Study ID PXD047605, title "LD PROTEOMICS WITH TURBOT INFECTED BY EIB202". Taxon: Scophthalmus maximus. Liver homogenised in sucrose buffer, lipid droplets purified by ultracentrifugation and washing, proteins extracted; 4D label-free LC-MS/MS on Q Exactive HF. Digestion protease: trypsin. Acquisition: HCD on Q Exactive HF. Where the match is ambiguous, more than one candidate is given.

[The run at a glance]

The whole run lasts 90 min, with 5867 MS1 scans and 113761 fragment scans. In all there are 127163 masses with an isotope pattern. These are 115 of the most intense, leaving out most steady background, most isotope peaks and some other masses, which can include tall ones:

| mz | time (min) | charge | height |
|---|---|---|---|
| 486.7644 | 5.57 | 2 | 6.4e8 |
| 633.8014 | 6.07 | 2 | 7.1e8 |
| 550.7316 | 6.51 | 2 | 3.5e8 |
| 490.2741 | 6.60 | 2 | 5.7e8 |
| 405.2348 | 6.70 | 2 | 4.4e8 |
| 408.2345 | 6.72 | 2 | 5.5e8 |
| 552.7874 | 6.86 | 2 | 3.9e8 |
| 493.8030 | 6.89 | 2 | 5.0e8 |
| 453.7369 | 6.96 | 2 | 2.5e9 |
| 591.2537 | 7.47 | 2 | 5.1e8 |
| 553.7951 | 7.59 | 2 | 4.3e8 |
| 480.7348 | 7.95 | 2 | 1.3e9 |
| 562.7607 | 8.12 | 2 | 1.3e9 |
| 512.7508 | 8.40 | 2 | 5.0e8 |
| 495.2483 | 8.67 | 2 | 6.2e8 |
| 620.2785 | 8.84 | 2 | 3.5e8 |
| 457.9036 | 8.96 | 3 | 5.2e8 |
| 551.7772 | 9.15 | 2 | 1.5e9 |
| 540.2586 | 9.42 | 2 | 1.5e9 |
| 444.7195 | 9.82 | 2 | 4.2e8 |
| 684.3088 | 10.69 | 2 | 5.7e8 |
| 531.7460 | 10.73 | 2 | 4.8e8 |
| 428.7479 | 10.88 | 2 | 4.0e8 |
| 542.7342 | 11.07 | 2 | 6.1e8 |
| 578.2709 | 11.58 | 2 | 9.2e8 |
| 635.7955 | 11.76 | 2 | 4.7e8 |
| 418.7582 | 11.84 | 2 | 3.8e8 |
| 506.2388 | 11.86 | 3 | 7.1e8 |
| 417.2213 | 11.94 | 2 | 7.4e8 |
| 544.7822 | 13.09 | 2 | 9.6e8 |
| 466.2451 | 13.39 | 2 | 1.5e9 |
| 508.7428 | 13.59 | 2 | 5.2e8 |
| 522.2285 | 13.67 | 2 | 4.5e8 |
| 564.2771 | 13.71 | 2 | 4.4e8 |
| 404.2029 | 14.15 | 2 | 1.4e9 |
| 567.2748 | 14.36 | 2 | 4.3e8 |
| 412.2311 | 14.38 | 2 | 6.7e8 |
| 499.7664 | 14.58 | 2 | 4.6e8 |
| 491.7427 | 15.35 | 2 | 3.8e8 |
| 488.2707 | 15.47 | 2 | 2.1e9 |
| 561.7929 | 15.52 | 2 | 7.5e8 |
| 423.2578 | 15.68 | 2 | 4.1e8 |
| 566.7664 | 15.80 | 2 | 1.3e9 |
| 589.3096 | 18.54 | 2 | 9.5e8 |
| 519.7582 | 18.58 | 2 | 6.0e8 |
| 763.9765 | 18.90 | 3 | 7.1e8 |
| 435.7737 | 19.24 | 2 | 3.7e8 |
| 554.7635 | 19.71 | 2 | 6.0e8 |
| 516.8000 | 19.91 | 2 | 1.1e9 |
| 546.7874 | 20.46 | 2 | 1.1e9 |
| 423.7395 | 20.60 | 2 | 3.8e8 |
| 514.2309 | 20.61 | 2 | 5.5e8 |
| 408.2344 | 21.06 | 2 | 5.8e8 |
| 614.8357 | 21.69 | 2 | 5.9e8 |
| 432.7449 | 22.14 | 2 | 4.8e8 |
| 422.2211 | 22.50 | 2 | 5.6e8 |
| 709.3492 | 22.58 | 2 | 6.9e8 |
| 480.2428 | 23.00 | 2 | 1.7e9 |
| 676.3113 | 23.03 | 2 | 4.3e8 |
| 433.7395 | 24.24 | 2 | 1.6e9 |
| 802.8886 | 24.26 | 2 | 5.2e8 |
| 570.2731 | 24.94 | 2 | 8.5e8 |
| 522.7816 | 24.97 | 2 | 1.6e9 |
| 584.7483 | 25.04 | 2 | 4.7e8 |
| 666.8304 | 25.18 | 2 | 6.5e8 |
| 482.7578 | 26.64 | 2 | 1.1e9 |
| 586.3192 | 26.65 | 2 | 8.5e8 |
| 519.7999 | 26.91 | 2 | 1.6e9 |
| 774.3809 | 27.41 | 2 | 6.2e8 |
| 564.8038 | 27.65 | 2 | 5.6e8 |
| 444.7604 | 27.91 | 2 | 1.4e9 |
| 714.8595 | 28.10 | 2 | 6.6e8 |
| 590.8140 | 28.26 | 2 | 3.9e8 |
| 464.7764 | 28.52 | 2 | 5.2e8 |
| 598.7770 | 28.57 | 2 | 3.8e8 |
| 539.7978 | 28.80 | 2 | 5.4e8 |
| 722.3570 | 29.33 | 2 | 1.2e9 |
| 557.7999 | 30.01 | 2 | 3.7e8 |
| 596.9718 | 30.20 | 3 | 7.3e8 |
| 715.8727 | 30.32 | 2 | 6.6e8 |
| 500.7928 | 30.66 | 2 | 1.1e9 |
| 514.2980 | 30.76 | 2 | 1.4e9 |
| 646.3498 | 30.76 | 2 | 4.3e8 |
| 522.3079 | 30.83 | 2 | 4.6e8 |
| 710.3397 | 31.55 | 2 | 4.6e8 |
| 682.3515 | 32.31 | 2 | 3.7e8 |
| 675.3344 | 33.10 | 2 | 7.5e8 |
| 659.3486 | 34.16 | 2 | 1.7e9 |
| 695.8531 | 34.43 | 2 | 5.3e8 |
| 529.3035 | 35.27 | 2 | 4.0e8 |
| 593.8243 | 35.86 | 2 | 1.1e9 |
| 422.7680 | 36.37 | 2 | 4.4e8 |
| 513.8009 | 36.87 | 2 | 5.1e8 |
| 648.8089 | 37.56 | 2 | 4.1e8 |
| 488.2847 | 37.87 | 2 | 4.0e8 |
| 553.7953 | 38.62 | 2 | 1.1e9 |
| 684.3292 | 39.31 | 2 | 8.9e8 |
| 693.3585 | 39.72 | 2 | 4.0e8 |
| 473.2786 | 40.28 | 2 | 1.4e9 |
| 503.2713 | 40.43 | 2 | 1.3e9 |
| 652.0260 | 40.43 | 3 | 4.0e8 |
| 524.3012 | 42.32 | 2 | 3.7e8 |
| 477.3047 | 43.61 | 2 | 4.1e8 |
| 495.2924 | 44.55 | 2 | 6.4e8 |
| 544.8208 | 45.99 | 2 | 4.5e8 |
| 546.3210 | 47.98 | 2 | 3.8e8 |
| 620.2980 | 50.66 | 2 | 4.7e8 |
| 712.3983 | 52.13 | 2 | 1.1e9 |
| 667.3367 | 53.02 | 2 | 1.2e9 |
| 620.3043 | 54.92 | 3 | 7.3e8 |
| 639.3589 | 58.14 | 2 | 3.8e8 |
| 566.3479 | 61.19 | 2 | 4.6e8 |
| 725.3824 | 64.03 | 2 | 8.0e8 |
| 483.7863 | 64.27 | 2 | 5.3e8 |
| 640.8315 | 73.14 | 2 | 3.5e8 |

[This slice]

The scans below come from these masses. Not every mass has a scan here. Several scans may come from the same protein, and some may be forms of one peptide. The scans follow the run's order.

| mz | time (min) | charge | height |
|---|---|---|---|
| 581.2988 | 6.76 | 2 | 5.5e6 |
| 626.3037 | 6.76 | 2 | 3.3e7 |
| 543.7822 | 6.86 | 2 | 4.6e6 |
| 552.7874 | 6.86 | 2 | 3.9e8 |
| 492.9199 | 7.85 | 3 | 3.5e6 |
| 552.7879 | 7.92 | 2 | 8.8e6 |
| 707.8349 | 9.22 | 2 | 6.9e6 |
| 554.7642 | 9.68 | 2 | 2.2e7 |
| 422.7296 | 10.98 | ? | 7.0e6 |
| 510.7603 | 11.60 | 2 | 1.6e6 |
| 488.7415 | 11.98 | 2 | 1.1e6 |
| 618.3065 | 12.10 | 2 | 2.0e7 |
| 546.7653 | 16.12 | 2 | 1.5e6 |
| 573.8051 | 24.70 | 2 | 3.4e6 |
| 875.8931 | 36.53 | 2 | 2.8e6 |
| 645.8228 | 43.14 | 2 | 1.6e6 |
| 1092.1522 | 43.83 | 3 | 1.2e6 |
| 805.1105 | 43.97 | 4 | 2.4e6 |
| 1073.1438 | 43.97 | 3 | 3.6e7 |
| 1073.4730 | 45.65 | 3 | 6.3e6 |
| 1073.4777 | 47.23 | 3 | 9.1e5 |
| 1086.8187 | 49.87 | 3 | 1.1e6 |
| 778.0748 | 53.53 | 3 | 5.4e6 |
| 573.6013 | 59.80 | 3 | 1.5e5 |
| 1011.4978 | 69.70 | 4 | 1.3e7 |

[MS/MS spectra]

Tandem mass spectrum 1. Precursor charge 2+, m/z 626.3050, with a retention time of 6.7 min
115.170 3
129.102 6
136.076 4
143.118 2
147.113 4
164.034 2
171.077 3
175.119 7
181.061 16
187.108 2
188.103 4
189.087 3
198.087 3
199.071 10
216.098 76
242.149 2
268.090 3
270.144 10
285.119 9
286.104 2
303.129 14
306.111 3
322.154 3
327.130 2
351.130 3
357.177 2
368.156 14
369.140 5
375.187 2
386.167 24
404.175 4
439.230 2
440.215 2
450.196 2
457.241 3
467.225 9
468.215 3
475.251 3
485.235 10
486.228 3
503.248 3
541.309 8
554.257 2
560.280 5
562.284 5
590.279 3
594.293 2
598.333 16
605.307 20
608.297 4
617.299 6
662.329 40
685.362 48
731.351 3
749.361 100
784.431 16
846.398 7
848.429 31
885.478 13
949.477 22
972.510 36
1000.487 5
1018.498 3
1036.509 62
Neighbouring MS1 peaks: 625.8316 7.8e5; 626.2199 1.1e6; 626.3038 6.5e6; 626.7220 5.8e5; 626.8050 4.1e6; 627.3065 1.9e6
Assignments: 171.077: ST-H2O internal, 175.119: y1, 187.108: VS internal, 188.103: a2, 189.087: ST internal, 198.087: b2-H2O, 199.071: b2-NH3, 216.098: b2, 285.119: b3-H2O, 286.104: b3-NH3, 303.129: b3, 322.154: y2, 375.187: y7²⁺, 386.167: b4-H2O, 404.175: b4, 475.251: a5, 485.235: b5-H2O, 503.248: b5, 541.309: y5-CH4SO, 562.284: a6, 590.279: b6, 598.333: y6-CH4SO, 605.307: y5, 617.299: p-H2O²⁺, 662.329: y6, 685.362: y7-CH4SO, 731.351: y7-H2O, 749.361: y7, 784.431: y8-CH4SO, 848.429: y8, 885.478: y9-CH4SO, 949.477: y9, 972.510: y10-CH4SO, 1018.498: y10-H2O, 1036.509: y10
Best hit: SQSTVSGPSVM(+15.99)R
Est. probability: 99%
Runners-up: none

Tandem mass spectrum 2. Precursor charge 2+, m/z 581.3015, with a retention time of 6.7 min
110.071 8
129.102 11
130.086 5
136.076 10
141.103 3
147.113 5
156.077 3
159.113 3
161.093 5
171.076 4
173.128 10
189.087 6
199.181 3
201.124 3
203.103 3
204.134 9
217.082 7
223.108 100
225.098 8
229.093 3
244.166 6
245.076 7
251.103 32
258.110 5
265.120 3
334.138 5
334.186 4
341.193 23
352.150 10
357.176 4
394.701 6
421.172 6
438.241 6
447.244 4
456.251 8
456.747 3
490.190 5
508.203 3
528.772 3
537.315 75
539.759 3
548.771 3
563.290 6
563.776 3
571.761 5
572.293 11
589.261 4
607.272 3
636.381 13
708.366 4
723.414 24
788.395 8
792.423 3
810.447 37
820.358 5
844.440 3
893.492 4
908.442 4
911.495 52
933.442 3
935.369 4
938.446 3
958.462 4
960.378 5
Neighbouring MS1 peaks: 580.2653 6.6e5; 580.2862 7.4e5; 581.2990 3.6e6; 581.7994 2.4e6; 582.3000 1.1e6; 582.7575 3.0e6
Assignments: 110.071: imm. H, 129.102: y1-H2O, 130.086: y1-NH3, 136.076: imm. Y, 147.113: y1, 161.093: TS-CO internal, 171.076: TS-H2O internal, 189.087: TS internal, 223.108: a2, 251.103: b2, 265.120: YT internal, 334.138: b3-H2O, 341.193: y2, 352.150: b3, 421.172: b4-H2O, 447.244: y8-H2O²⁺, 456.251: y8²⁺, 508.203: b5-H2O, 528.772: y9-H2O²⁺, 537.315: y4, 572.293: p-H2O²⁺, 607.272: b6-H2O, 636.381: y5, 723.414: y6, 810.447: y7, 893.492: y8-H2O, 911.495: y8
Best hit: SYTSSVPVH(+57.02)K
Est. probability: 75%
Runners-up: none

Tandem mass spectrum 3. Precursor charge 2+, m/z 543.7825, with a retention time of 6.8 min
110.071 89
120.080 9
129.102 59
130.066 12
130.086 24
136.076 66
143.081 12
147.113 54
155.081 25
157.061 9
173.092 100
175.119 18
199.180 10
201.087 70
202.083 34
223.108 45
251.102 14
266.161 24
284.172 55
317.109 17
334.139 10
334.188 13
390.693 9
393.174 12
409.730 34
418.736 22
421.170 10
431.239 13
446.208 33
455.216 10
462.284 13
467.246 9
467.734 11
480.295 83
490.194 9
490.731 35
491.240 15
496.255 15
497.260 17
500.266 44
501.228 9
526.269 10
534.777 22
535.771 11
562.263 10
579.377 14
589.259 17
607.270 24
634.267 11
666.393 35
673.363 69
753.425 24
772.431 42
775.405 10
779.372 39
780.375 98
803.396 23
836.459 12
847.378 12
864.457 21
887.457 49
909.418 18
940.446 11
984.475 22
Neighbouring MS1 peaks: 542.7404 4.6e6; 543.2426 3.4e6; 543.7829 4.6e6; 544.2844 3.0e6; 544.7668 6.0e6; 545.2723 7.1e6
Assignments: 110.071: imm. H, 129.102: y1-H2O, 130.086: y1-NH3, 136.076: imm. Y, 147.113: y1, 223.108: a2, 251.102: b2, 266.161: y2-H2O, 284.172: y2, 334.139: b3, 334.188: PVH internal, 393.174: a4, 409.730: y8-H2O²⁺, 418.736: y8²⁺, 421.170: b4, 462.284: y4-H2O, 480.295: y4, 490.194: b5-H2O, 500.266: y9²⁺, 534.777: p-H2O²⁺, 589.259: b6-H2O, 607.270: b6, 666.393: y6, 753.425: y7, 803.396: b8, 836.459: y8, 940.446: b9
Best hit: SYT(-18.01)SSVPVHK
Est. probability: 90%
Runners-up: none

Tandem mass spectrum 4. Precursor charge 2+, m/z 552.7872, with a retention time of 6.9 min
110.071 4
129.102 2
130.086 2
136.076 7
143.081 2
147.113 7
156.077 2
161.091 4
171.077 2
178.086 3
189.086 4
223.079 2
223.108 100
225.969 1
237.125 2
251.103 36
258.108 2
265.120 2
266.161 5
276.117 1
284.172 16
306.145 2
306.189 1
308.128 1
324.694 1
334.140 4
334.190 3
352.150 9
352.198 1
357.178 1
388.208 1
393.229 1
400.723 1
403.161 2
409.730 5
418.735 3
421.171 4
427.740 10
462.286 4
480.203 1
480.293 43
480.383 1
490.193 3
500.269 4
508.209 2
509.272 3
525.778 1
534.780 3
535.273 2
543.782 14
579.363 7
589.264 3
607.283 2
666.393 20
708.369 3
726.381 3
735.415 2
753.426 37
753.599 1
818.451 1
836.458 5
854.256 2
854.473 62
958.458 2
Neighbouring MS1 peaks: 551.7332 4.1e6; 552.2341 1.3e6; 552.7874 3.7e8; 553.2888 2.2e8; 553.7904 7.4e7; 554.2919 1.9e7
Relative to scan 3, the neutral mass is about 18.01 Da heavier. The peaks in common include that scan's b2, y1, y2, y4, y6 and y7. Moved by the same mass, divided by the ion's charge: scan 3's b3 to 352.150, b9 to 958.458, y8 to 854.473, y8²⁺ to 427.740, y9²⁺ to 509.272.
Assignments: 110.071: imm. H, 129.102: y1-H2O, 130.086: y1-NH3, 136.076: imm. Y, 147.113: y1, 161.091: TS-CO internal, 171.077: TS-H2O internal, 189.086: TS internal, 223.108: a2, 237.125: YT-CO internal, 251.103: b2, 258.108: TSS-H2O internal, 265.120: YT internal, 266.161: y2-H2O, 276.117: TSS internal, 284.172: y2, 324.694: y6-H2O²⁺, 334.140: b3-H2O, 334.190: PVH internal, 352.150: b3, 418.735: y8-H2O²⁺, 421.171: b4-H2O, 427.740: y8²⁺, 480.293: y4, 500.269: y9-H2O²⁺, 509.272: y9²⁺, 543.782: p-H2O²⁺, 579.363: y5, 666.393: y6, 735.415: y7-H2O, 753.426: y7, 836.458: y8-H2O, 854.473: y8, 958.458: b9
Best hit: SYTSSVPVHK
Est. probability: 99%
Runners-up: none

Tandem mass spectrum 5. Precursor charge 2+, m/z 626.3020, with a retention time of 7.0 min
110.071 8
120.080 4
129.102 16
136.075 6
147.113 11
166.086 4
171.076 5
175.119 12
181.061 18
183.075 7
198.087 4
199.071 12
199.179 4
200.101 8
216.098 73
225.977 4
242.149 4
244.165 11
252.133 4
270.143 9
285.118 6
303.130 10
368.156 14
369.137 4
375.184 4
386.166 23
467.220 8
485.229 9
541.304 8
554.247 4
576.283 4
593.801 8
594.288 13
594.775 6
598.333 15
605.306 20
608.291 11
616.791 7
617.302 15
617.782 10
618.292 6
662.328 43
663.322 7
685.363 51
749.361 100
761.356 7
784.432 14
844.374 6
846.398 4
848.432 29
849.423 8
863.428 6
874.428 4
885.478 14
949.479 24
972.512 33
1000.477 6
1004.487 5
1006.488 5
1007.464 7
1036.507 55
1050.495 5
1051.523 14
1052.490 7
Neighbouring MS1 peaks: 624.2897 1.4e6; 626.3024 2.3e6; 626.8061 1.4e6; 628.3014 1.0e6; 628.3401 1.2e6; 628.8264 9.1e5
The same precursor as scan 1 and at about the same time. The peaks in common include scan 1's y1, y5, y6, y7, y7²⁺, y8, y9 and y10.
Assignments: 175.119: y1, 198.087: b2-H2O, 199.071: b2-NH3, 216.098: b2, 285.118: b3-H2O, 303.130: b3, 375.184: y7²⁺, 386.166: b4-H2O, 598.333: y6-CH4SO, 605.306: y5, 617.302: p-H2O²⁺, 662.328: y6, 685.363: y7-CH4SO, 749.361: y7, 784.432: y8-CH4SO, 848.432: y8, 885.478: y9-CH4SO, 949.479: y9, 972.512: y10-CH4SO, 1036.507: y10
Best hit: SQSTVSGPSVM(+15.99)R
Est. probability: 95%
Runners-up: none

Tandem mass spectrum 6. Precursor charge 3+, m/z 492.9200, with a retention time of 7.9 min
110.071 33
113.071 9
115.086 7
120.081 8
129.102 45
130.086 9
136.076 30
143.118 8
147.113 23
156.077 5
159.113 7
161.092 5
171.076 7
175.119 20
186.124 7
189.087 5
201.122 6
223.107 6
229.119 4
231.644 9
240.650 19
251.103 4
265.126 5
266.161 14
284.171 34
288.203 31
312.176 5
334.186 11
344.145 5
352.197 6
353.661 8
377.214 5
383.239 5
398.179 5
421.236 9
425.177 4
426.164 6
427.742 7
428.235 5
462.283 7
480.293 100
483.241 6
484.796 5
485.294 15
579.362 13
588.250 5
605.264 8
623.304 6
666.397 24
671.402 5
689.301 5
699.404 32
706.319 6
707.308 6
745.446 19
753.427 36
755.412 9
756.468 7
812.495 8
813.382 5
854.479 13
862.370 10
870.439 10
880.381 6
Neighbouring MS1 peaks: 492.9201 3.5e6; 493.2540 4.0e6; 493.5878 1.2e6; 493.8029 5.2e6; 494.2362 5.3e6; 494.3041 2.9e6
Compared with scan 4, this peptide measures about 372.18 Da heavier. Shared peaks include that scan's y1, y2, y4, y5, y6, y7, y8 and y8²⁺.
Assignments: 110.071: imm. H, 129.102: y1-H2O, 130.086: y1-NH3, 136.076: imm. Y, 147.113: y1, 189.087: a2, 223.107: SY-CO internal, 240.650: y4²⁺, 251.103: SY internal, 266.161: y2-H2O, 284.171: y2, 334.186: PVH internal, 353.661: b6-H2O²⁺, 377.214: y7²⁺, 383.239: y3, 427.742: y8²⁺, 462.283: y4-H2O, 480.293: y4, 579.362: y5, 605.264: b5-H2O, 666.397: y6, 706.319: b6-H2O, 707.308: b6-NH3, 753.427: y7, 854.479: y8, 880.381: b8-H2O
Best hit: Q(+0.98)SRSYTSSVPVHK
Est. probability: 85%
Runners-up: none

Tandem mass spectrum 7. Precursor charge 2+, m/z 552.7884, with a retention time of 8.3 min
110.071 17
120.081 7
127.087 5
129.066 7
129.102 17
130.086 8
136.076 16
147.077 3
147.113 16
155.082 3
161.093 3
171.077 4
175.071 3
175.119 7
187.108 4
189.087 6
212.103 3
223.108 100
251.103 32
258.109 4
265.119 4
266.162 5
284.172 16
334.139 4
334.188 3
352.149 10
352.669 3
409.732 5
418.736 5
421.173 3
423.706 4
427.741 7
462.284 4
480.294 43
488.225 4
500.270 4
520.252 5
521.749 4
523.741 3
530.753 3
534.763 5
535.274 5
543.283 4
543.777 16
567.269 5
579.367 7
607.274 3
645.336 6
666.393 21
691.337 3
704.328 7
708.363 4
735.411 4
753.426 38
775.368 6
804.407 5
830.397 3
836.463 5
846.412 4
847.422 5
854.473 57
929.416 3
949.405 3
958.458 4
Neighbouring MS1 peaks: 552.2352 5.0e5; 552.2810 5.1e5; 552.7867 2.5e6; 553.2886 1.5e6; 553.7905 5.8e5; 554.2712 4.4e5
Same precursor as scan 4. Recurring here: that scan's y1, y2, y4, y5, y6, y7, y8 and y8²⁺.
Assignments: 110.071: imm. H, 129.102: y1-H2O, 130.086: y1-NH3, 136.076: imm. Y, 147.077: SS-CO internal, 147.113: y1, 161.093: TS-CO internal, 171.077: TS-H2O internal, 175.071: SS internal, 187.108: SV internal, 189.087: TS internal, 223.108: a2, 251.103: b2, 265.119: YT internal, 266.162: y2-H2O, 284.172: y2, 334.139: b3-H2O, 334.188: PVH internal, 352.149: b3, 418.736: y8-H2O²⁺, 421.173: b4-H2O, 427.741: y8²⁺, 462.284: y4-H2O, 480.294: y4, 500.270: y9-H2O²⁺, 579.367: y5, 607.274: b6-H2O, 666.393: y6, 704.328: b7-H2O, 735.411: y7-H2O, 753.426: y7, 836.463: y8-H2O, 854.473: y8, 958.458: b9
Best hit: SYTSSVPVHK
Est. probability: 99%
Runners-up: none

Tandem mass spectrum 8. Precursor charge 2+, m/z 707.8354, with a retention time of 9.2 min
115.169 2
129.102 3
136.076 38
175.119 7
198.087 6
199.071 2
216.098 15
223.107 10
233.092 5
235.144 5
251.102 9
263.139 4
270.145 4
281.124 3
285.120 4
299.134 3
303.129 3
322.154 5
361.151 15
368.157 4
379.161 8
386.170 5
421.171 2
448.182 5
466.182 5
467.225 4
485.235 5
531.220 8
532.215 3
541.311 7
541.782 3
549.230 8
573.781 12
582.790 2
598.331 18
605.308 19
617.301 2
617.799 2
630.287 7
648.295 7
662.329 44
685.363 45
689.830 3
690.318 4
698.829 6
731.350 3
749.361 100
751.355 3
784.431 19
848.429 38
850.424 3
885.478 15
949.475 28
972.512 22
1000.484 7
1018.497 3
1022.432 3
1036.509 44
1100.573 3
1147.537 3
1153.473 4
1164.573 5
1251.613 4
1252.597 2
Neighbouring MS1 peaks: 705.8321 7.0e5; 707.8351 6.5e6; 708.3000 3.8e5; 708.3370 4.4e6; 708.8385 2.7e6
Compared with scan 1, this peptide measures about 163.06 Da heavier. Shared peaks include that scan's y1, y2, y5, y6, y7, y8, y9 and y10. Moved by the same mass: scan 1's b2 to 379.161 (b3 here).
Assignments: 136.076: imm. Y, 175.119: y1, 198.087: SQ-H2O internal, 216.098: SQ internal, 223.107: a2, 233.092: b2-H2O, 251.102: b2, 285.120: SQS-H2O internal, 303.129: SQS internal, 322.154: y2, 361.151: b3-H2O, 379.161: b3, 448.182: b4-H2O, 541.311: y5-CH4SO, 549.230: b5-H2O, 573.781: y11-H2O²⁺, 582.790: y11²⁺, 598.331: y6-CH4SO, 605.308: y5, 617.301: y12-H2O²⁺, 617.799: y12-H2O²⁺ 13C, 648.295: b6-H2O, 662.329: y6, 685.363: y7-CH4SO, 698.829: p-H2O²⁺, 731.350: y7-H2O, 749.361: y7, 784.431: y8-CH4SO, 848.429: y8, 885.478: y9-CH4SO, 949.475: y9, 972.512: y10-CH4SO, 1018.497: y10-H2O, 1036.509: y10, 1100.573: y11-CH4SO, 1147.537: y11-NH3, 1164.573: y11
Best hit: YSQSTVSGPSVM(+15.99)R
Est. probability: 99%
Runners-up: none

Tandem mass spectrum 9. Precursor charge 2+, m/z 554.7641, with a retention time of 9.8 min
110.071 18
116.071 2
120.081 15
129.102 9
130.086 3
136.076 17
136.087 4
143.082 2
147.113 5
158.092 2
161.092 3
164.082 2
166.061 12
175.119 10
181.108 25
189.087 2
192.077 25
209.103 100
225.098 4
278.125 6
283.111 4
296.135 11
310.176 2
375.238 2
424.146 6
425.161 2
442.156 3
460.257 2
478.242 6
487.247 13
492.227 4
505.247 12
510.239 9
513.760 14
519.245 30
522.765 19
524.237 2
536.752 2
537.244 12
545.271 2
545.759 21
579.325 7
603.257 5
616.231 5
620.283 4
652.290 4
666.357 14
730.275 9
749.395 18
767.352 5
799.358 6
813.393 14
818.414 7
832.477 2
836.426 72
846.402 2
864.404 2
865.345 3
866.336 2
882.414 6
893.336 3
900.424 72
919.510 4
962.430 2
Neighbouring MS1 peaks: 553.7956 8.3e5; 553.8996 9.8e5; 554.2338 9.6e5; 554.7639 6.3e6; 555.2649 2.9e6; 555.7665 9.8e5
Assignments: 110.071: imm. H, 120.081: imm. F, 158.092: y1-NH3, 175.119: y1, 181.108: a2, 209.103: b2, 225.098: HS internal, 278.125: b3-H2O, 296.135: b3, 375.238: y3, 425.161: b4-H2O, 487.247: y9-CH4SO²⁺, 510.239: y9-H2O²⁺, 519.245: y9²⁺, 522.765: p-CH4SO²⁺, 545.759: p-H2O²⁺, 579.325: y5, 666.357: y6, 749.395: y7-CH4SO, 813.393: y7, 836.426: y8-CH4SO, 882.414: y8-H2O, 900.424: y8
Best hit: AHSM(+15.99)SGFSLR
Est. probability: 99%
Runners-up: none
Probable co-eluting peptide: DRDNDNYFQNC(+57.02)AK/3 at m/z 553.90, with 147.113: y1, 492.227: y4, 616.231: b5, 620.283: y5, 730.275: b6, 767.352: y6, 893.336: b7

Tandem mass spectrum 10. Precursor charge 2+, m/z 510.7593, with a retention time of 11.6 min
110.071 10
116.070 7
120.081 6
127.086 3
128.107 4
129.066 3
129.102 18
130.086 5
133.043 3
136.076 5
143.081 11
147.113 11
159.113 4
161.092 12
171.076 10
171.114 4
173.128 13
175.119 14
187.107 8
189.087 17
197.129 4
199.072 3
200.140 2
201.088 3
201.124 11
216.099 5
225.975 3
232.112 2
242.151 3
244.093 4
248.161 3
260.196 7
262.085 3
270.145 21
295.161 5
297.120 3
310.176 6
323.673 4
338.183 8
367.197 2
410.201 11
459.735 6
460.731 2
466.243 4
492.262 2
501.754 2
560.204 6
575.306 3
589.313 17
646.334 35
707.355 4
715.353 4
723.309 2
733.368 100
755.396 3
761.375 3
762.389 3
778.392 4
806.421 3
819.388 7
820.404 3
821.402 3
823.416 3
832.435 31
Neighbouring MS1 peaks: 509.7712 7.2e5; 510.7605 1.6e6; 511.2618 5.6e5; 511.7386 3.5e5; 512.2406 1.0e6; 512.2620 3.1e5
Assignments: 159.113: VS-CO internal, 161.092: a2, 171.076: b2-H2O, 173.128: TV-CO internal, 175.119: y1, 187.107: VS internal, 189.087: b2, 201.124: TV internal, 270.145: b3-H2O, 295.161: y5²⁺, 323.673: y6²⁺, 492.262: y4, 501.754: p-H2O²⁺, 589.313: y5, 646.334: y6, 715.353: b8, 733.368: y7, 832.435: y8
Best hit: STVSGPSVMR
Est. probability: 99%
Runners-up: none

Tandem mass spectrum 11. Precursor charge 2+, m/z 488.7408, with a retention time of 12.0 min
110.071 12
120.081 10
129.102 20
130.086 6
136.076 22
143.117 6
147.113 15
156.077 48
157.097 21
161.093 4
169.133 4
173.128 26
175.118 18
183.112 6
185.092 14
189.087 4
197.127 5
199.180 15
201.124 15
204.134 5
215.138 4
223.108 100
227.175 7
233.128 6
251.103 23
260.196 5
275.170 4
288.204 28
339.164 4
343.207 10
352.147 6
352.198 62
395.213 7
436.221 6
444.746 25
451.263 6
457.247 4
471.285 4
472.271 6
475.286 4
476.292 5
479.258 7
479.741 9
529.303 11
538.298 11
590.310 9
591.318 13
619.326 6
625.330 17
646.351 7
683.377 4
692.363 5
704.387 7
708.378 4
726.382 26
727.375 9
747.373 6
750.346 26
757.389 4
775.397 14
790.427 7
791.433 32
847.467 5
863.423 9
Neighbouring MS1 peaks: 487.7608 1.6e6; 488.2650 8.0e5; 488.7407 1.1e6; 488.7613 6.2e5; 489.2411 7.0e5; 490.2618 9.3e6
Relative to scan 4, this peptide measures about 128.09 Da lighter. Recurring here: that scan's b2 and b3. Moved by the same mass: scan 4's y2 to 156.077 (y1 here), y4 to 352.198 (y3 here), y5 to 451.263 (y4 here), y6 to 538.298 (y5 here), y7 to 625.330 (y6 here).
Assignments: 110.071: imm. H, 136.076: imm. Y, 156.077: y1, 161.093: TS-CO internal, 169.133: VP-CO internal, 189.087: TS internal, 197.127: VP internal, 223.108: a2, 251.103: b2, 352.147: b3, 352.198: y3, 436.221: y8-H2O²⁺, 451.263: y4, 538.298: y5, 625.330: y6, 726.382: y7
Best hit: SYTSSVPVH
Est. probability: 99%
Runners-up: none

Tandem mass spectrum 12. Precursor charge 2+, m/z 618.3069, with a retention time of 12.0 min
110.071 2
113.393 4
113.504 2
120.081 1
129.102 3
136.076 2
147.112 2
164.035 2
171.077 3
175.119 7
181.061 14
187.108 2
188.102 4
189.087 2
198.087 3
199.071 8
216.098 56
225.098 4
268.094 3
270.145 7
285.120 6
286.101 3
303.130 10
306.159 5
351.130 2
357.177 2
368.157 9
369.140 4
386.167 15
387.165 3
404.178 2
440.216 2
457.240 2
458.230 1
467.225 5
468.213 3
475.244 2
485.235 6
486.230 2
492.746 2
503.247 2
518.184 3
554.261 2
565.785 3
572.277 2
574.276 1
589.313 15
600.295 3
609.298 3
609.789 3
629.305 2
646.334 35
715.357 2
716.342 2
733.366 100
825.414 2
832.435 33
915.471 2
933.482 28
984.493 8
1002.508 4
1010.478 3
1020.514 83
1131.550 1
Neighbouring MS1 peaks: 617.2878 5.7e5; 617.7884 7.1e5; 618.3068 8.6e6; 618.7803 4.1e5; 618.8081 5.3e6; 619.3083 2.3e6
Against scan 5, the neutral mass is about 15.99 Da lighter. Recurring here: scan 5's b2, b3 and y1. Shifted by that mass: scan 5's y5 to 589.313, y6 to 646.334, y7 to 733.366, y8 to 832.435, y9 to 933.482.
Assignments: 171.077: ST-H2O internal, 175.119: y1, 187.108: VS internal, 188.102: a2, 189.087: ST internal, 198.087: b2-H2O, 199.071: b2-NH3, 216.098: b2, 285.120: b3-H2O, 286.101: b3-NH3, 303.130: b3, 306.159: y2, 386.167: b4-H2O, 404.178: b4, 485.235: b5-H2O, 503.247: b5, 565.785: y11-H2O²⁺, 589.313: y5, 609.298: p-H2O²⁺, 609.789: p-NH3²⁺, 629.305: y6-NH3, 646.334: y6, 715.357: y7-H2O, 716.342: y7-NH3, 733.366: y7, 832.435: y8, 915.471: y9-H2O, 933.482: y9, 1002.508: y10-H2O, 1020.514: y10, 1131.550: y11-NH3
Best hit: SQSTVSGPSVMR
Est. probability: 99%
Runners-up: none

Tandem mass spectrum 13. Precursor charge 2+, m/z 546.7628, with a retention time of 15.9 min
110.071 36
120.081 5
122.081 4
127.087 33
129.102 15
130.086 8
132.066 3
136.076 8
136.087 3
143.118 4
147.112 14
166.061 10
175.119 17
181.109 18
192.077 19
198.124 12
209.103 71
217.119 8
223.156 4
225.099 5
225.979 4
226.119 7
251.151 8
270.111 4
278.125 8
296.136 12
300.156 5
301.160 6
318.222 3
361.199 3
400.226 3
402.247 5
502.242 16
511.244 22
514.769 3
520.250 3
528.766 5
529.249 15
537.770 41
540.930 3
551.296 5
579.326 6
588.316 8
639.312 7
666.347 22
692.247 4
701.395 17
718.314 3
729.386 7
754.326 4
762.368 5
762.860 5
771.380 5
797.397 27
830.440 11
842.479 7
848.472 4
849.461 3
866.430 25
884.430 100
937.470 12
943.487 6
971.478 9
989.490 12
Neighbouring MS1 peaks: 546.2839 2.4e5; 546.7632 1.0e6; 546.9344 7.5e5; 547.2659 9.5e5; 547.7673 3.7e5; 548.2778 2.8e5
Relative to scan 9, this peptide measures about 16.00 Da lighter. The peaks in common include that scan's b2, b3, y1 and y5. Shifted by that mass, divided by the ion's charge: that scan's y7 to 797.397, y8 to 884.430, y9²⁺ to 511.244.
Assignments: 110.071: imm. H, 120.081: imm. F, 175.119: y1, 181.109: a2, 209.103: b2, 225.099: HS internal, 278.125: b3-H2O, 296.136: b3, 502.242: y9-H2O²⁺, 511.244: y9²⁺, 579.326: y5, 797.397: y7, 884.430: y8
Best hit: AHSMSGFSLR
Est. probability: 90%
Runners-up: none

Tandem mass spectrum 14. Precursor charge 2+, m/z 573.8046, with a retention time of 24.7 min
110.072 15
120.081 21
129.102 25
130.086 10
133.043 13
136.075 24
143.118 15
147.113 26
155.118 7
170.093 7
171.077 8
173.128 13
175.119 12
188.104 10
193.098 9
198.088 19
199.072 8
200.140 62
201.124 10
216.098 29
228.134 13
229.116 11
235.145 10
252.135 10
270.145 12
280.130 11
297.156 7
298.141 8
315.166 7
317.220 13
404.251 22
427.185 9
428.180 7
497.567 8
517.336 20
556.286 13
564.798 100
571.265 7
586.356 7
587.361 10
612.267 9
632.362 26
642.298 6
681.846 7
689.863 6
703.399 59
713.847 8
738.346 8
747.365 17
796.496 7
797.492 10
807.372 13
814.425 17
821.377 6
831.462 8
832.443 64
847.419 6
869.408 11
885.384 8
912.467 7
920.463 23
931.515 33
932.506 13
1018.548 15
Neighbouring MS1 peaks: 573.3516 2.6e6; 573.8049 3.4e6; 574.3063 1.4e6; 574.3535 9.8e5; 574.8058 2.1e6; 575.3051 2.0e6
Assignments: 129.102: y1-H2O, 130.086: y1-NH3, 147.113: y1, 173.128: IS-CO internal, 188.104: a2, 198.088: b2-H2O, 199.072: b2-NH3, 201.124: IS internal, 216.098: b2, 297.156: b3-H2O, 298.141: b3-NH3, 315.166: b3, 317.220: y3, 404.251: y4, 427.185: b4-NH3, 517.336: y5, 564.798: p-H2O²⁺, 612.267: b6-H2O, 632.362: y6, 703.399: y7, 814.425: y8-H2O, 832.443: y8, 869.408: b9-H2O, 931.515: y9, 1018.548: y10
Best hit: QSVEADISGLK
Est. probability: 99%
Runners-up: none

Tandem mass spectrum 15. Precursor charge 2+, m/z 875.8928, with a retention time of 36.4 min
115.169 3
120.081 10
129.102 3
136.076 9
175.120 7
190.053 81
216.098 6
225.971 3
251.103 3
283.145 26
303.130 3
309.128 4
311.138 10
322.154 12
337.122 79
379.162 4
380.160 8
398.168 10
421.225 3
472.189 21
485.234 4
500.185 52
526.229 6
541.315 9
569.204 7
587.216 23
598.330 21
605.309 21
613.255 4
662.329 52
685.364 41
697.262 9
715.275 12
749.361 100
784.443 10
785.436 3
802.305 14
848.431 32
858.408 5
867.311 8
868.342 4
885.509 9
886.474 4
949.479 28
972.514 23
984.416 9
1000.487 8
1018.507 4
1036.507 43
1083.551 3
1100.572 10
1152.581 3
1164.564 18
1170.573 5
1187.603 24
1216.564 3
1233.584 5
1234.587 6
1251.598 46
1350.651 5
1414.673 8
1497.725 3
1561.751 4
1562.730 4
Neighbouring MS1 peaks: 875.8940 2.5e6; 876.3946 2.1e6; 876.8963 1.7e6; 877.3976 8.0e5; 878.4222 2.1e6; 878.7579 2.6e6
Compared with scan 8, the neutral mass is about 336.11 Da heavier. Recurring here: scan 8's y2, y5, y6, y7, y8, y9, y10 and y11. Shifted by that mass: scan 8's b2 to 587.216 (b4 here), b3 to 715.275 (b5 here).
Assignments: 120.081: imm. F, 136.076: imm. Y, 175.120: y1, 190.053: b1, 216.098: SQ internal, 251.103: YS internal, 283.145: FY-CO internal, 303.130: SQS internal, 309.128: a2, 311.138: FY internal, 322.154: y2, 337.122: b2, 379.162: YSQ internal, 380.160: FYS-H2O internal, 398.168: FYS internal, 421.225: y3, 472.189: a3, 500.185: b3, 526.229: FYSQ internal, 569.204: b4-H2O, 587.216: b4, 598.330: y6-CH4SO, 605.309: y5, 662.329: y6, 685.364: y7-CH4SO, 697.262: b5-H2O, 715.275: b5, 749.361: y7, 802.305: b6, 848.431: y8, 949.479: y9, 972.514: y10-CH4SO, 984.416: b8-H2O, 1018.507: y10-H2O, 1036.507: y10, 1100.572: y11-CH4SO, 1164.564: y11, 1187.603: y12-CH4SO, 1233.584: y12-H2O, 1234.587: y12-NH3, 1251.598: y12, 1414.673: y13, 1497.725: y14-CH4SO
Best hit: (+42.01)-M(+15.99)FYSQSTVSGPSVM(+15.99)R
Est. probability: 99%
Runners-up: none

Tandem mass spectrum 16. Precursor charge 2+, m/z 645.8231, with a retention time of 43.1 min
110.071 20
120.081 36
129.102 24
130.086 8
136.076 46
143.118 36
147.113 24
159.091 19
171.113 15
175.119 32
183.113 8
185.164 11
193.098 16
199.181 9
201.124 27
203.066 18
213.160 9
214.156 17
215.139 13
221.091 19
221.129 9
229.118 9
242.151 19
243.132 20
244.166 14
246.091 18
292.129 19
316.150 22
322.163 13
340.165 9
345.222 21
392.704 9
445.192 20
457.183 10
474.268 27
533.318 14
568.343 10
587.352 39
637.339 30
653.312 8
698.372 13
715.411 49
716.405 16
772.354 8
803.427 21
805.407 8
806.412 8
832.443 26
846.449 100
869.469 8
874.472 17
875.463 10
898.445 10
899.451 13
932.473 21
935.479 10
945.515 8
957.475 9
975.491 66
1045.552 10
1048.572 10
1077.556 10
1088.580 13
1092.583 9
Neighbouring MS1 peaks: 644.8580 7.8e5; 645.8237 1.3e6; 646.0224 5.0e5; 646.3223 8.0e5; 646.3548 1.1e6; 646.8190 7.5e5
Assignments: 175.119: y1, 203.066: b2, 316.150: b3, 345.222: y3, 445.192: b4, 474.268: y4, 587.352: y5, 715.411: y6, 846.449: y7, 957.475: y8-H2O, 975.491: y8, 1088.580: y9
Best hit: SDLEMQIEGLR
Est. probability: 99%
Runners-up: none

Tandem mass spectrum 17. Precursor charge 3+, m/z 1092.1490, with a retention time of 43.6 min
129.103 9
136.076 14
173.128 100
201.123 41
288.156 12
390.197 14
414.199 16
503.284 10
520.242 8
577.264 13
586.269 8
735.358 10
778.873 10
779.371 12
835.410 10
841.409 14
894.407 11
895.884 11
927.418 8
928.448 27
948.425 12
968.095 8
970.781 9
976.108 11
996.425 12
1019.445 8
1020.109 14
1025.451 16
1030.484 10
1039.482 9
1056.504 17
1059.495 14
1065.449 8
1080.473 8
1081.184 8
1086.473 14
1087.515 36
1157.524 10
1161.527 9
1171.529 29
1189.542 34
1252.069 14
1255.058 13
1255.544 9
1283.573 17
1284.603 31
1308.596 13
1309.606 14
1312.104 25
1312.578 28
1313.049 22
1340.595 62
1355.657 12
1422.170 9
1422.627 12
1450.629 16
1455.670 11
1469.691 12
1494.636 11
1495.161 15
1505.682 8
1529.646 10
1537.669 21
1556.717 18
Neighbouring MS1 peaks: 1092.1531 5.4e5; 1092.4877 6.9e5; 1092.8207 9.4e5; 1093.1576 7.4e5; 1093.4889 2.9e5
Assignments: 129.103: y1-H2O, 136.076: imm. Y, 173.128: a2, 201.123: b2, 288.156: b3, 390.197: y3, 414.199: b5-H2O, 503.284: y4, 520.242: y9-NH3²⁺, 577.264: b6-H2O, 586.269: y10²⁺, 735.358: y13²⁺, 778.873: y14²⁺, 779.371: y14²⁺ 13C, 835.410: y15²⁺, 841.409: y7, 928.448: y8, 1025.451: y31³⁺, 1030.484: y19²⁺, 1039.482: y9-NH3, 1056.504: y9, 1086.473: p-NH3³⁺, 1087.515: y21²⁺, 1171.529: y10, 1189.542: y23²⁺, 1255.058: y24²⁺, 1283.573: y25²⁺, 1284.603: y11, 1308.596: y27-CH4SO²⁺, 1312.104: y26²⁺, 1340.595: y27²⁺, 1355.657: y12, 1450.629: y29²⁺, 1469.691: y13, 1537.669: y31²⁺, 1556.717: y14
Best hit: TVSSGYGGGMGM(+15.99)GGGGFELSNALDQSSGH(+57.02)LNEK
Est. probability: 65%
Runners-up: TVSSGYGGGM(+15.99)GMGGGGFELSNALDQSSGH(+57.02)LNEK - 5%

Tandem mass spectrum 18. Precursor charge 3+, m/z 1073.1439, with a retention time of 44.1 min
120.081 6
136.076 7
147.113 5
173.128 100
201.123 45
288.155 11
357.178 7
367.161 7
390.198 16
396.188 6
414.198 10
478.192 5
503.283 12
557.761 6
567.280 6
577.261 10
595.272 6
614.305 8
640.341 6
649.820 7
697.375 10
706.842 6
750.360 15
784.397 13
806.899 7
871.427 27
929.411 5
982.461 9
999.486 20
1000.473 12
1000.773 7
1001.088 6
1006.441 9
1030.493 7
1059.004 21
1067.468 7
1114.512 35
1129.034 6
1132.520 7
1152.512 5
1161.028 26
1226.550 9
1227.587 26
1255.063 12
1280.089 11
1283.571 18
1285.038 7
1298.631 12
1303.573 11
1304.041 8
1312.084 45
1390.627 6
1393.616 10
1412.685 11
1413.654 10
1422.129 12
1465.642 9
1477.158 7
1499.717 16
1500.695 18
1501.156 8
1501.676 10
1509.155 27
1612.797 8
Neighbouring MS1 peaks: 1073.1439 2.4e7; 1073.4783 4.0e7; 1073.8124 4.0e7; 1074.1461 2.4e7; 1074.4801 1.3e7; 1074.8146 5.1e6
Assignments: 120.081: imm. F, 136.076: imm. Y, 147.113: y1, 173.128: a2, 201.123: b2, 288.155: b3, 357.178: b4-H2O, 390.198: y3, 414.198: b5-H2O, 503.283: y4, 557.761: y10²⁺, 567.280: a6, 577.261: b6-H2O, 595.272: b6, 614.305: y11²⁺, 640.341: y5, 649.820: y12²⁺, 706.842: y13²⁺, 750.360: y14²⁺, 784.397: y7, 806.899: y15²⁺, 871.427: y8, 982.461: y9-NH3, 999.486: y9, 1006.441: y31³⁺, 1030.493: y20²⁺, 1059.004: y21²⁺, 1067.468: p-NH3³⁺, 1114.512: y10, 1129.034: y23-CH4SO²⁺, 1132.520: y22²⁺, 1152.512: y23-NH3²⁺, 1161.028: y23²⁺, 1226.550: y24²⁺, 1227.587: y11, 1255.063: y25²⁺, 1280.089: y27-CH4SO²⁺, 1283.571: y26²⁺, 1298.631: y12, 1303.573: y27-NH3²⁺, 1312.084: y27²⁺, 1393.616: y28²⁺, 1412.685: y13, 1422.129: y29²⁺, 1465.642: y30²⁺, 1477.158: y31-CH4SO²⁺, 1499.717: y14, 1509.155: y31²⁺, 1612.797: y15
Best hit: TVSSGYGGGMGM(+15.99)GGGGFELSNALDQSSGHLNEK
Est. probability: 98%
Runners-up: none

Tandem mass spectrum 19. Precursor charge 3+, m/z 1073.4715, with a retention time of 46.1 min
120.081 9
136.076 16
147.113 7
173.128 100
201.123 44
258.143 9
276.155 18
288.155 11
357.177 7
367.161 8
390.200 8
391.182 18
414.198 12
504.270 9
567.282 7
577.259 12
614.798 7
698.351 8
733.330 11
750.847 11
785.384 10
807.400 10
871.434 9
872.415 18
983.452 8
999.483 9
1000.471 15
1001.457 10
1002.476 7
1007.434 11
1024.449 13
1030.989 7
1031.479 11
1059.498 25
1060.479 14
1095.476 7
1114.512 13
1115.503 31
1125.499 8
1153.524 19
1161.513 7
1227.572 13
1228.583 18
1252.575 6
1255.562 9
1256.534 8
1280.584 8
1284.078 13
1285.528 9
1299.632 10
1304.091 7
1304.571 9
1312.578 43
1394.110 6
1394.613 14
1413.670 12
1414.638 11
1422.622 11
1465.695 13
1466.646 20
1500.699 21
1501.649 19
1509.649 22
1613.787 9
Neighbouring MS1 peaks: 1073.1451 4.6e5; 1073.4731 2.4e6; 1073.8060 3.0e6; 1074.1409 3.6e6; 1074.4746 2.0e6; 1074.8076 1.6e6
Relative to scan 18, the neutral mass is about 0.98 Da heavier. Recurring here: scan 18's b2, b3 and y1. Shifted by that mass: that scan's y3 to 391.182, y4 to 504.270, y7 to 785.384, y8 to 872.415, y9 to 1000.471.
Assignments: 120.081: imm. F, 136.076: imm. Y, 147.113: y1, 173.128: a2, 201.123: b2, 258.143: y2-H2O, 276.155: y2, 288.155: b3, 357.177: b4-H2O, 391.182: y3, 414.198: b5-H2O, 504.270: y4, 577.259: b6-H2O, 614.798: y11²⁺, 698.351: y6, 750.847: y14²⁺, 785.384: y7, 807.400: y15²⁺, 872.415: y8, 983.452: y9-NH3, 1000.471: y9, 1002.476: y19²⁺, 1030.989: y20²⁺, 1059.498: y21²⁺, 1115.503: y10, 1153.524: y23²⁺, 1228.583: y11, 1255.562: y25²⁺, 1280.584: y27-CH4SO²⁺, 1284.078: y26²⁺, 1299.632: y12, 1312.578: y27²⁺, 1394.110: y28²⁺, 1394.613: y28²⁺ 13C, 1413.670: y13, 1414.638: b30²⁺, 1422.622: y29²⁺, 1500.699: y14, 1509.649: y31²⁺, 1613.787: y15
Best hit: TVSSGYGGGM(+15.99)GMGGGGFELSNALDQSSGHLN(+0.98)EK
Est. probability: 75%
Runners-up: TVSSGYGGGMGM(+15.99)GGGGFELSNALDQSSGHLN(+0.98)EK - 20%

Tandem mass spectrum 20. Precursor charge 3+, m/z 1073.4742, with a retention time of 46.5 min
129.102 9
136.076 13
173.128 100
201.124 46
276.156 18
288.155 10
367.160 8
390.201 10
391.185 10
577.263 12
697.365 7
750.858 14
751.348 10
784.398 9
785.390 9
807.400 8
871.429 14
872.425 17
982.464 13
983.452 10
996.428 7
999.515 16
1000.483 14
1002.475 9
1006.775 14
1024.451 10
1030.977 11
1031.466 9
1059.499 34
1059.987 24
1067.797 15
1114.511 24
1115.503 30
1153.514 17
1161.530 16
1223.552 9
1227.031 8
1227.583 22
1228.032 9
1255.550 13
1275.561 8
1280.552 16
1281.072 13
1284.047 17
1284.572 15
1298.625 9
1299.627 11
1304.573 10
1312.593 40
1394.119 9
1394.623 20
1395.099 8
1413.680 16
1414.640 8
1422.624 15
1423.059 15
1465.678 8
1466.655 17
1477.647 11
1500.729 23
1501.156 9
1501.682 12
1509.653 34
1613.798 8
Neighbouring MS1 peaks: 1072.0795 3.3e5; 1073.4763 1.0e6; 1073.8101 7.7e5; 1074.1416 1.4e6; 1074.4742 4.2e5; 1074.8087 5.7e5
Against scan 18, the neutral mass is about 0.99 Da heavier. Shared peaks include scan 18's b2 and b3. Moved by the same mass: scan 18's y3 to 391.185, y7 to 785.390, y8 to 872.425, y9 to 1000.483, y10 to 1115.503.
Assignments: 129.102: y1-H2O, 136.076: imm. Y, 173.128: a2, 201.124: b2, 276.156: y2, 288.155: b3, 391.185: y3, 577.263: b6-H2O, 750.858: y14²⁺, 785.390: y7, 807.400: y15²⁺, 872.425: y8, 982.464: y9-H2O, 983.452: y9-NH3, 1000.483: y9, 1002.475: y19²⁺, 1006.775: y31³⁺, 1030.977: y20²⁺, 1059.499: y21²⁺, 1067.797: p-NH3³⁺, 1115.503: y10, 1161.530: y23²⁺, 1223.552: y25-CH4SO²⁺, 1227.031: y24²⁺, 1255.550: y25²⁺, 1275.561: y26-NH3²⁺, 1284.047: y26²⁺, 1299.627: y12, 1312.593: y27²⁺, 1394.119: y28²⁺, 1394.623: y28²⁺ 13C, 1413.680: y13, 1414.640: b30²⁺, 1422.624: y29²⁺, 1500.729: y14, 1501.156: y31-NH3²⁺, 1509.653: y31²⁺, 1613.798: y15
Best hit: TVSSGYGGGMGM(+15.99)GGGGFELSNALDQSSGHLN(+0.98)EK
Est. probability: 55%
Runners-up: TVSSGYGGGM(+15.99)GMGGGGFELSNALDQ(+0.98)SSGHLNEK - 15%; TVSSGYGGGM(+15.99)GMGGGGFELSNALDQSSGHLN(+0.98)EK - 15%

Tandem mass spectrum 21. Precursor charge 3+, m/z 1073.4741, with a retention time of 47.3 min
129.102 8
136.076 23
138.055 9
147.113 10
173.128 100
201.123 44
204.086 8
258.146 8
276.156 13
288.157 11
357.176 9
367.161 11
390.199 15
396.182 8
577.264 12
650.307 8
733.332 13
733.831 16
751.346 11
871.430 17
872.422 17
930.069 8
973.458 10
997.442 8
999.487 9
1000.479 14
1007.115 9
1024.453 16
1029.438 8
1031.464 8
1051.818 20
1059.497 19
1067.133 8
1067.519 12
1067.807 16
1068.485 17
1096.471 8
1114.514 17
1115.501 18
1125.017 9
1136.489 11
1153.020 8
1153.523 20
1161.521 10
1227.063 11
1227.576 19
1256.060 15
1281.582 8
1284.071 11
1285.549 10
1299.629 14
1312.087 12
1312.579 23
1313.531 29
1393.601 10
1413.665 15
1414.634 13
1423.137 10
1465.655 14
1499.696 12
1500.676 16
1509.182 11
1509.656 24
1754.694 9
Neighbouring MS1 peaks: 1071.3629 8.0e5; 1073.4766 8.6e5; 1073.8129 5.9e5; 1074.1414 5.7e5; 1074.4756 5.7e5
Assignments: 129.102: y1-H2O, 136.076: imm. Y, 147.113: y1, 173.128: a2, 201.123: b2, 258.146: y2-H2O, 276.156: y2, 288.157: b3, 357.176: b4-H2O, 390.199: y3, 577.264: b6-H2O, 650.307: y12²⁺, 871.430: y8, 1000.479: y9, 1059.497: y21²⁺, 1067.807: p-NH3³⁺, 1115.501: y10, 1125.017: y22²⁺, 1153.523: y23²⁺, 1227.063: y24²⁺, 1227.576: y24²⁺ 13C, 1284.071: y26²⁺, 1299.629: y12, 1312.579: y27²⁺, 1413.665: y13, 1500.676: y14, 1509.656: y31²⁺
Best hit: TVSSGYGGGM(+15.99)GMGGGGFELSNALDQ(+0.98)SSGHLNEK
Est. probability: 40%
Runners-up: TVSSGYGGGM(+15.99)GMGGGGFELSN(+0.98)ALDQSSGHLNEK - 35%; TVSSGYGGGM(+15.99)GMGGGGFELSNALDQSSGHLN(+0.98)EK - 10%; TVSSGYGGGMGM(+15.99)GGGGFELSNALDQ(+0.98)SSGHLNEK - 10%

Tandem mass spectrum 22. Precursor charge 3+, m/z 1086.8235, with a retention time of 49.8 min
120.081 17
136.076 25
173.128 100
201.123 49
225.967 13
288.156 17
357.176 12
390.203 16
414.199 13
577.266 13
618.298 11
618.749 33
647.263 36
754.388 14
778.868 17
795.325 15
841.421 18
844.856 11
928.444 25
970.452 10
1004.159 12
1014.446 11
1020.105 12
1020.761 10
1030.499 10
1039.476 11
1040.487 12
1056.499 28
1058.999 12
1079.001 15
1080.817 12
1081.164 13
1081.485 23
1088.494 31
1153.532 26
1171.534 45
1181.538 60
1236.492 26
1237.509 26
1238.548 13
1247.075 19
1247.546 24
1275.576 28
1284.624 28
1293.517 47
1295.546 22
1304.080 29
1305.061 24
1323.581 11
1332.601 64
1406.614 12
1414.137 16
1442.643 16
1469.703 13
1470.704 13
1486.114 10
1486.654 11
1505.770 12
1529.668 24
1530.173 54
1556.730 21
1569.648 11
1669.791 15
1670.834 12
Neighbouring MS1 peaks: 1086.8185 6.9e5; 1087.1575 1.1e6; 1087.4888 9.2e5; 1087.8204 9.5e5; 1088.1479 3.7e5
Against scan 18, this peptide measures about 41.04 Da heavier. Shared peaks include that scan's b2, b3 and y3. Moved by the same mass, divided by the ion's charge: that scan's y23²⁺ to 1181.538, y24²⁺ to 1247.075, y25²⁺ to 1275.576, y26²⁺ to 1304.080, y27²⁺ to 1332.601.
Assignments: 120.081: imm. F, 136.076: imm. Y, 173.128: a2, 201.123: b2, 288.156: b3, 357.176: b4-H2O, 390.203: y3, 414.199: b5-H2O, 577.266: b6-H2O, 754.388: y6, 778.868: y14²⁺, 841.421: y7, 928.444: y8, 1030.499: y19²⁺, 1039.476: y9-NH3, 1040.487: y9-NH3 13C, 1056.499: y9, 1058.999: y20²⁺, 1079.001: y21-NH3²⁺, 1080.817: p-H2O³⁺, 1081.164: p-NH3³⁺, 1153.532: y10-H2O, 1171.534: y10, 1181.538: y23²⁺, 1238.548: y24-NH3²⁺, 1247.075: y24²⁺, 1275.576: y25²⁺, 1284.624: y11, 1295.546: y26-NH3²⁺, 1304.080: y26²⁺, 1323.581: y27-H2O²⁺, 1332.601: y27²⁺, 1414.137: y28²⁺, 1442.643: y29²⁺, 1469.703: y13, 1470.704: y13 13C, 1529.668: y31²⁺, 1530.173: y31²⁺ 13C, 1556.730: y14, 1669.791: y15
Best hit: TVSSGYGGGMGMGGGGFELSNALDQSSGH(+57.02)LNEK
Est. probability: 70%
Runners-up: none

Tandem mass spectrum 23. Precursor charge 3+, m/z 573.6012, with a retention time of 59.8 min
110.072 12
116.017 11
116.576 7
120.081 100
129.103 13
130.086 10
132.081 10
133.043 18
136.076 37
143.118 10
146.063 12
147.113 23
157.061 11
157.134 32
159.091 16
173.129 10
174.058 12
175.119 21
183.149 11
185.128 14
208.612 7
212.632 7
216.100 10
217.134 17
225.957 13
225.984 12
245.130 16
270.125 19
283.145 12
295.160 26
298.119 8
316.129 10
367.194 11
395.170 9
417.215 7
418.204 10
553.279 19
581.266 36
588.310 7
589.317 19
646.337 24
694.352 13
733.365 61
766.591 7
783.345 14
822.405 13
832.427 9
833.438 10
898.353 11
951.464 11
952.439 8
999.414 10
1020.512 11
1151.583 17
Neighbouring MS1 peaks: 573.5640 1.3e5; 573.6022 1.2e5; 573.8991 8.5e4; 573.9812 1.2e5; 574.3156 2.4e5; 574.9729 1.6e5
Relative to scan 12, this peptide measures about 483.18 Da heavier. The peaks in common include that scan's y1, y5, y6, y7, y8 and y10.
Assignments: 120.081: imm. F, 136.076: imm. Y, 146.063: a1, 174.058: b1, 175.119: y1, 295.160: y5²⁺, 367.194: y7²⁺, 589.317: y5, 646.337: y6, 733.365: y7, 832.427: y8, 1020.512: y10
Best hit: (+42.01)-MFYSQSTVSGPSVMR
Est. probability: 99%
Runners-up: none

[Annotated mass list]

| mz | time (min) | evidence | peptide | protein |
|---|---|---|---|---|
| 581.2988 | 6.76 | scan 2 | SYTSSVPVH(+57.02)K (uncertain) | krt94 (or a close relative), if the peptide is right |
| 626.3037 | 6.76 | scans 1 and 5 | SQSTVSGPSVM(+15.99)R | krt94 (or a close relative) |
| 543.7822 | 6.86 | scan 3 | SYT(-18.01)SSVPVHK | krt94 (or a close relative) |
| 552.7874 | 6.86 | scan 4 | SYTSSVPVHK | krt94 (or a close relative) |
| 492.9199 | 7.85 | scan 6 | Q(+0.98)SRSYTSSVPVHK | krt94 (or a close relative) |
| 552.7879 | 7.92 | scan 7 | SYTSSVPVHK | krt94 (or a close relative) |
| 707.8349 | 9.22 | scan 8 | YSQSTVSGPSVM(+15.99)R | krt94 (or a close relative) |
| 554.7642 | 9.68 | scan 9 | AHSM(+15.99)SGFSLR | krt94 (or a close relative) |
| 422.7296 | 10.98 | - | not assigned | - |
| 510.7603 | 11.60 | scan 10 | STVSGPSVMR | krt94 (or a close relative) |
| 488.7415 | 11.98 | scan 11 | SYTSSVPVH | krt94 (or a close relative) |
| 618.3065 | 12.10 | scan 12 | SQSTVSGPSVMR | krt94 (or a close relative) |
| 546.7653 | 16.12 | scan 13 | AHSMSGFSLR | krt94 (or a close relative) |
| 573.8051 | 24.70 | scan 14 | QSVEADISGLK | a variant or close relative of krt94 |
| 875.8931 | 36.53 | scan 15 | (+42.01)-M(+15.99)FYSQSTVSGPSVM(+15.99)R | krt94 (or a close relative) |
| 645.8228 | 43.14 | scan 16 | SDLEMQIEGLR | a variant or close relative of krt94 |
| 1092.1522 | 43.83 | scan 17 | TVSSGYGGGMGM(+15.99)GGGGFELSNALDQSSGH(+57.02)LNEK (uncertain) | krt94 (or a close relative), if the peptide is right |
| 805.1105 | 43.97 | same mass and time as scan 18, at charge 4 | TVSSGYGGGMGM(+15.99)GGGGFELSNALDQSSGHLNEK | krt94 (or a close relative) |
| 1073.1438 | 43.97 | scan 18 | TVSSGYGGGMGM(+15.99)GGGGFELSNALDQSSGHLNEK | krt94 (or a close relative) |
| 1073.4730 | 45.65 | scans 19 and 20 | TVSSGYGGGM(+15.99)GMGGGGFELSNALDQSSGHLN(+0.98)EK (site uncertain) | krt94 (or a close relative) |
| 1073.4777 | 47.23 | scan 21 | TVSSGYGGGM(+15.99)GMGGGGFELSNALDQ(+0.98)SSGHLNEK (site uncertain) | krt94 (or a close relative) |
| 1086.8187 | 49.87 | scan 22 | TVSSGYGGGMGMGGGGFELSNALDQSSGH(+57.02)LNEK (uncertain) | krt94 (or a close relative), if the peptide is right |
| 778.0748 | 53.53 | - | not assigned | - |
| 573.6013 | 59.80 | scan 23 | (+42.01)-MFYSQSTVSGPSVMR | krt94 (or a close relative) |
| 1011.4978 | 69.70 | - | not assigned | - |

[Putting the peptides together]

- Scans 1, 3, 4, 5, 6, 7, 8, 9, 10, 11, 12, 13, 14, 15, 16, 18, 19, 20, 21 and 23: 11 peptides of Keratin 93 (krt94, A0A6A4SY98) or of its close relatives. Scans 2, 17 and 22 may belong here too.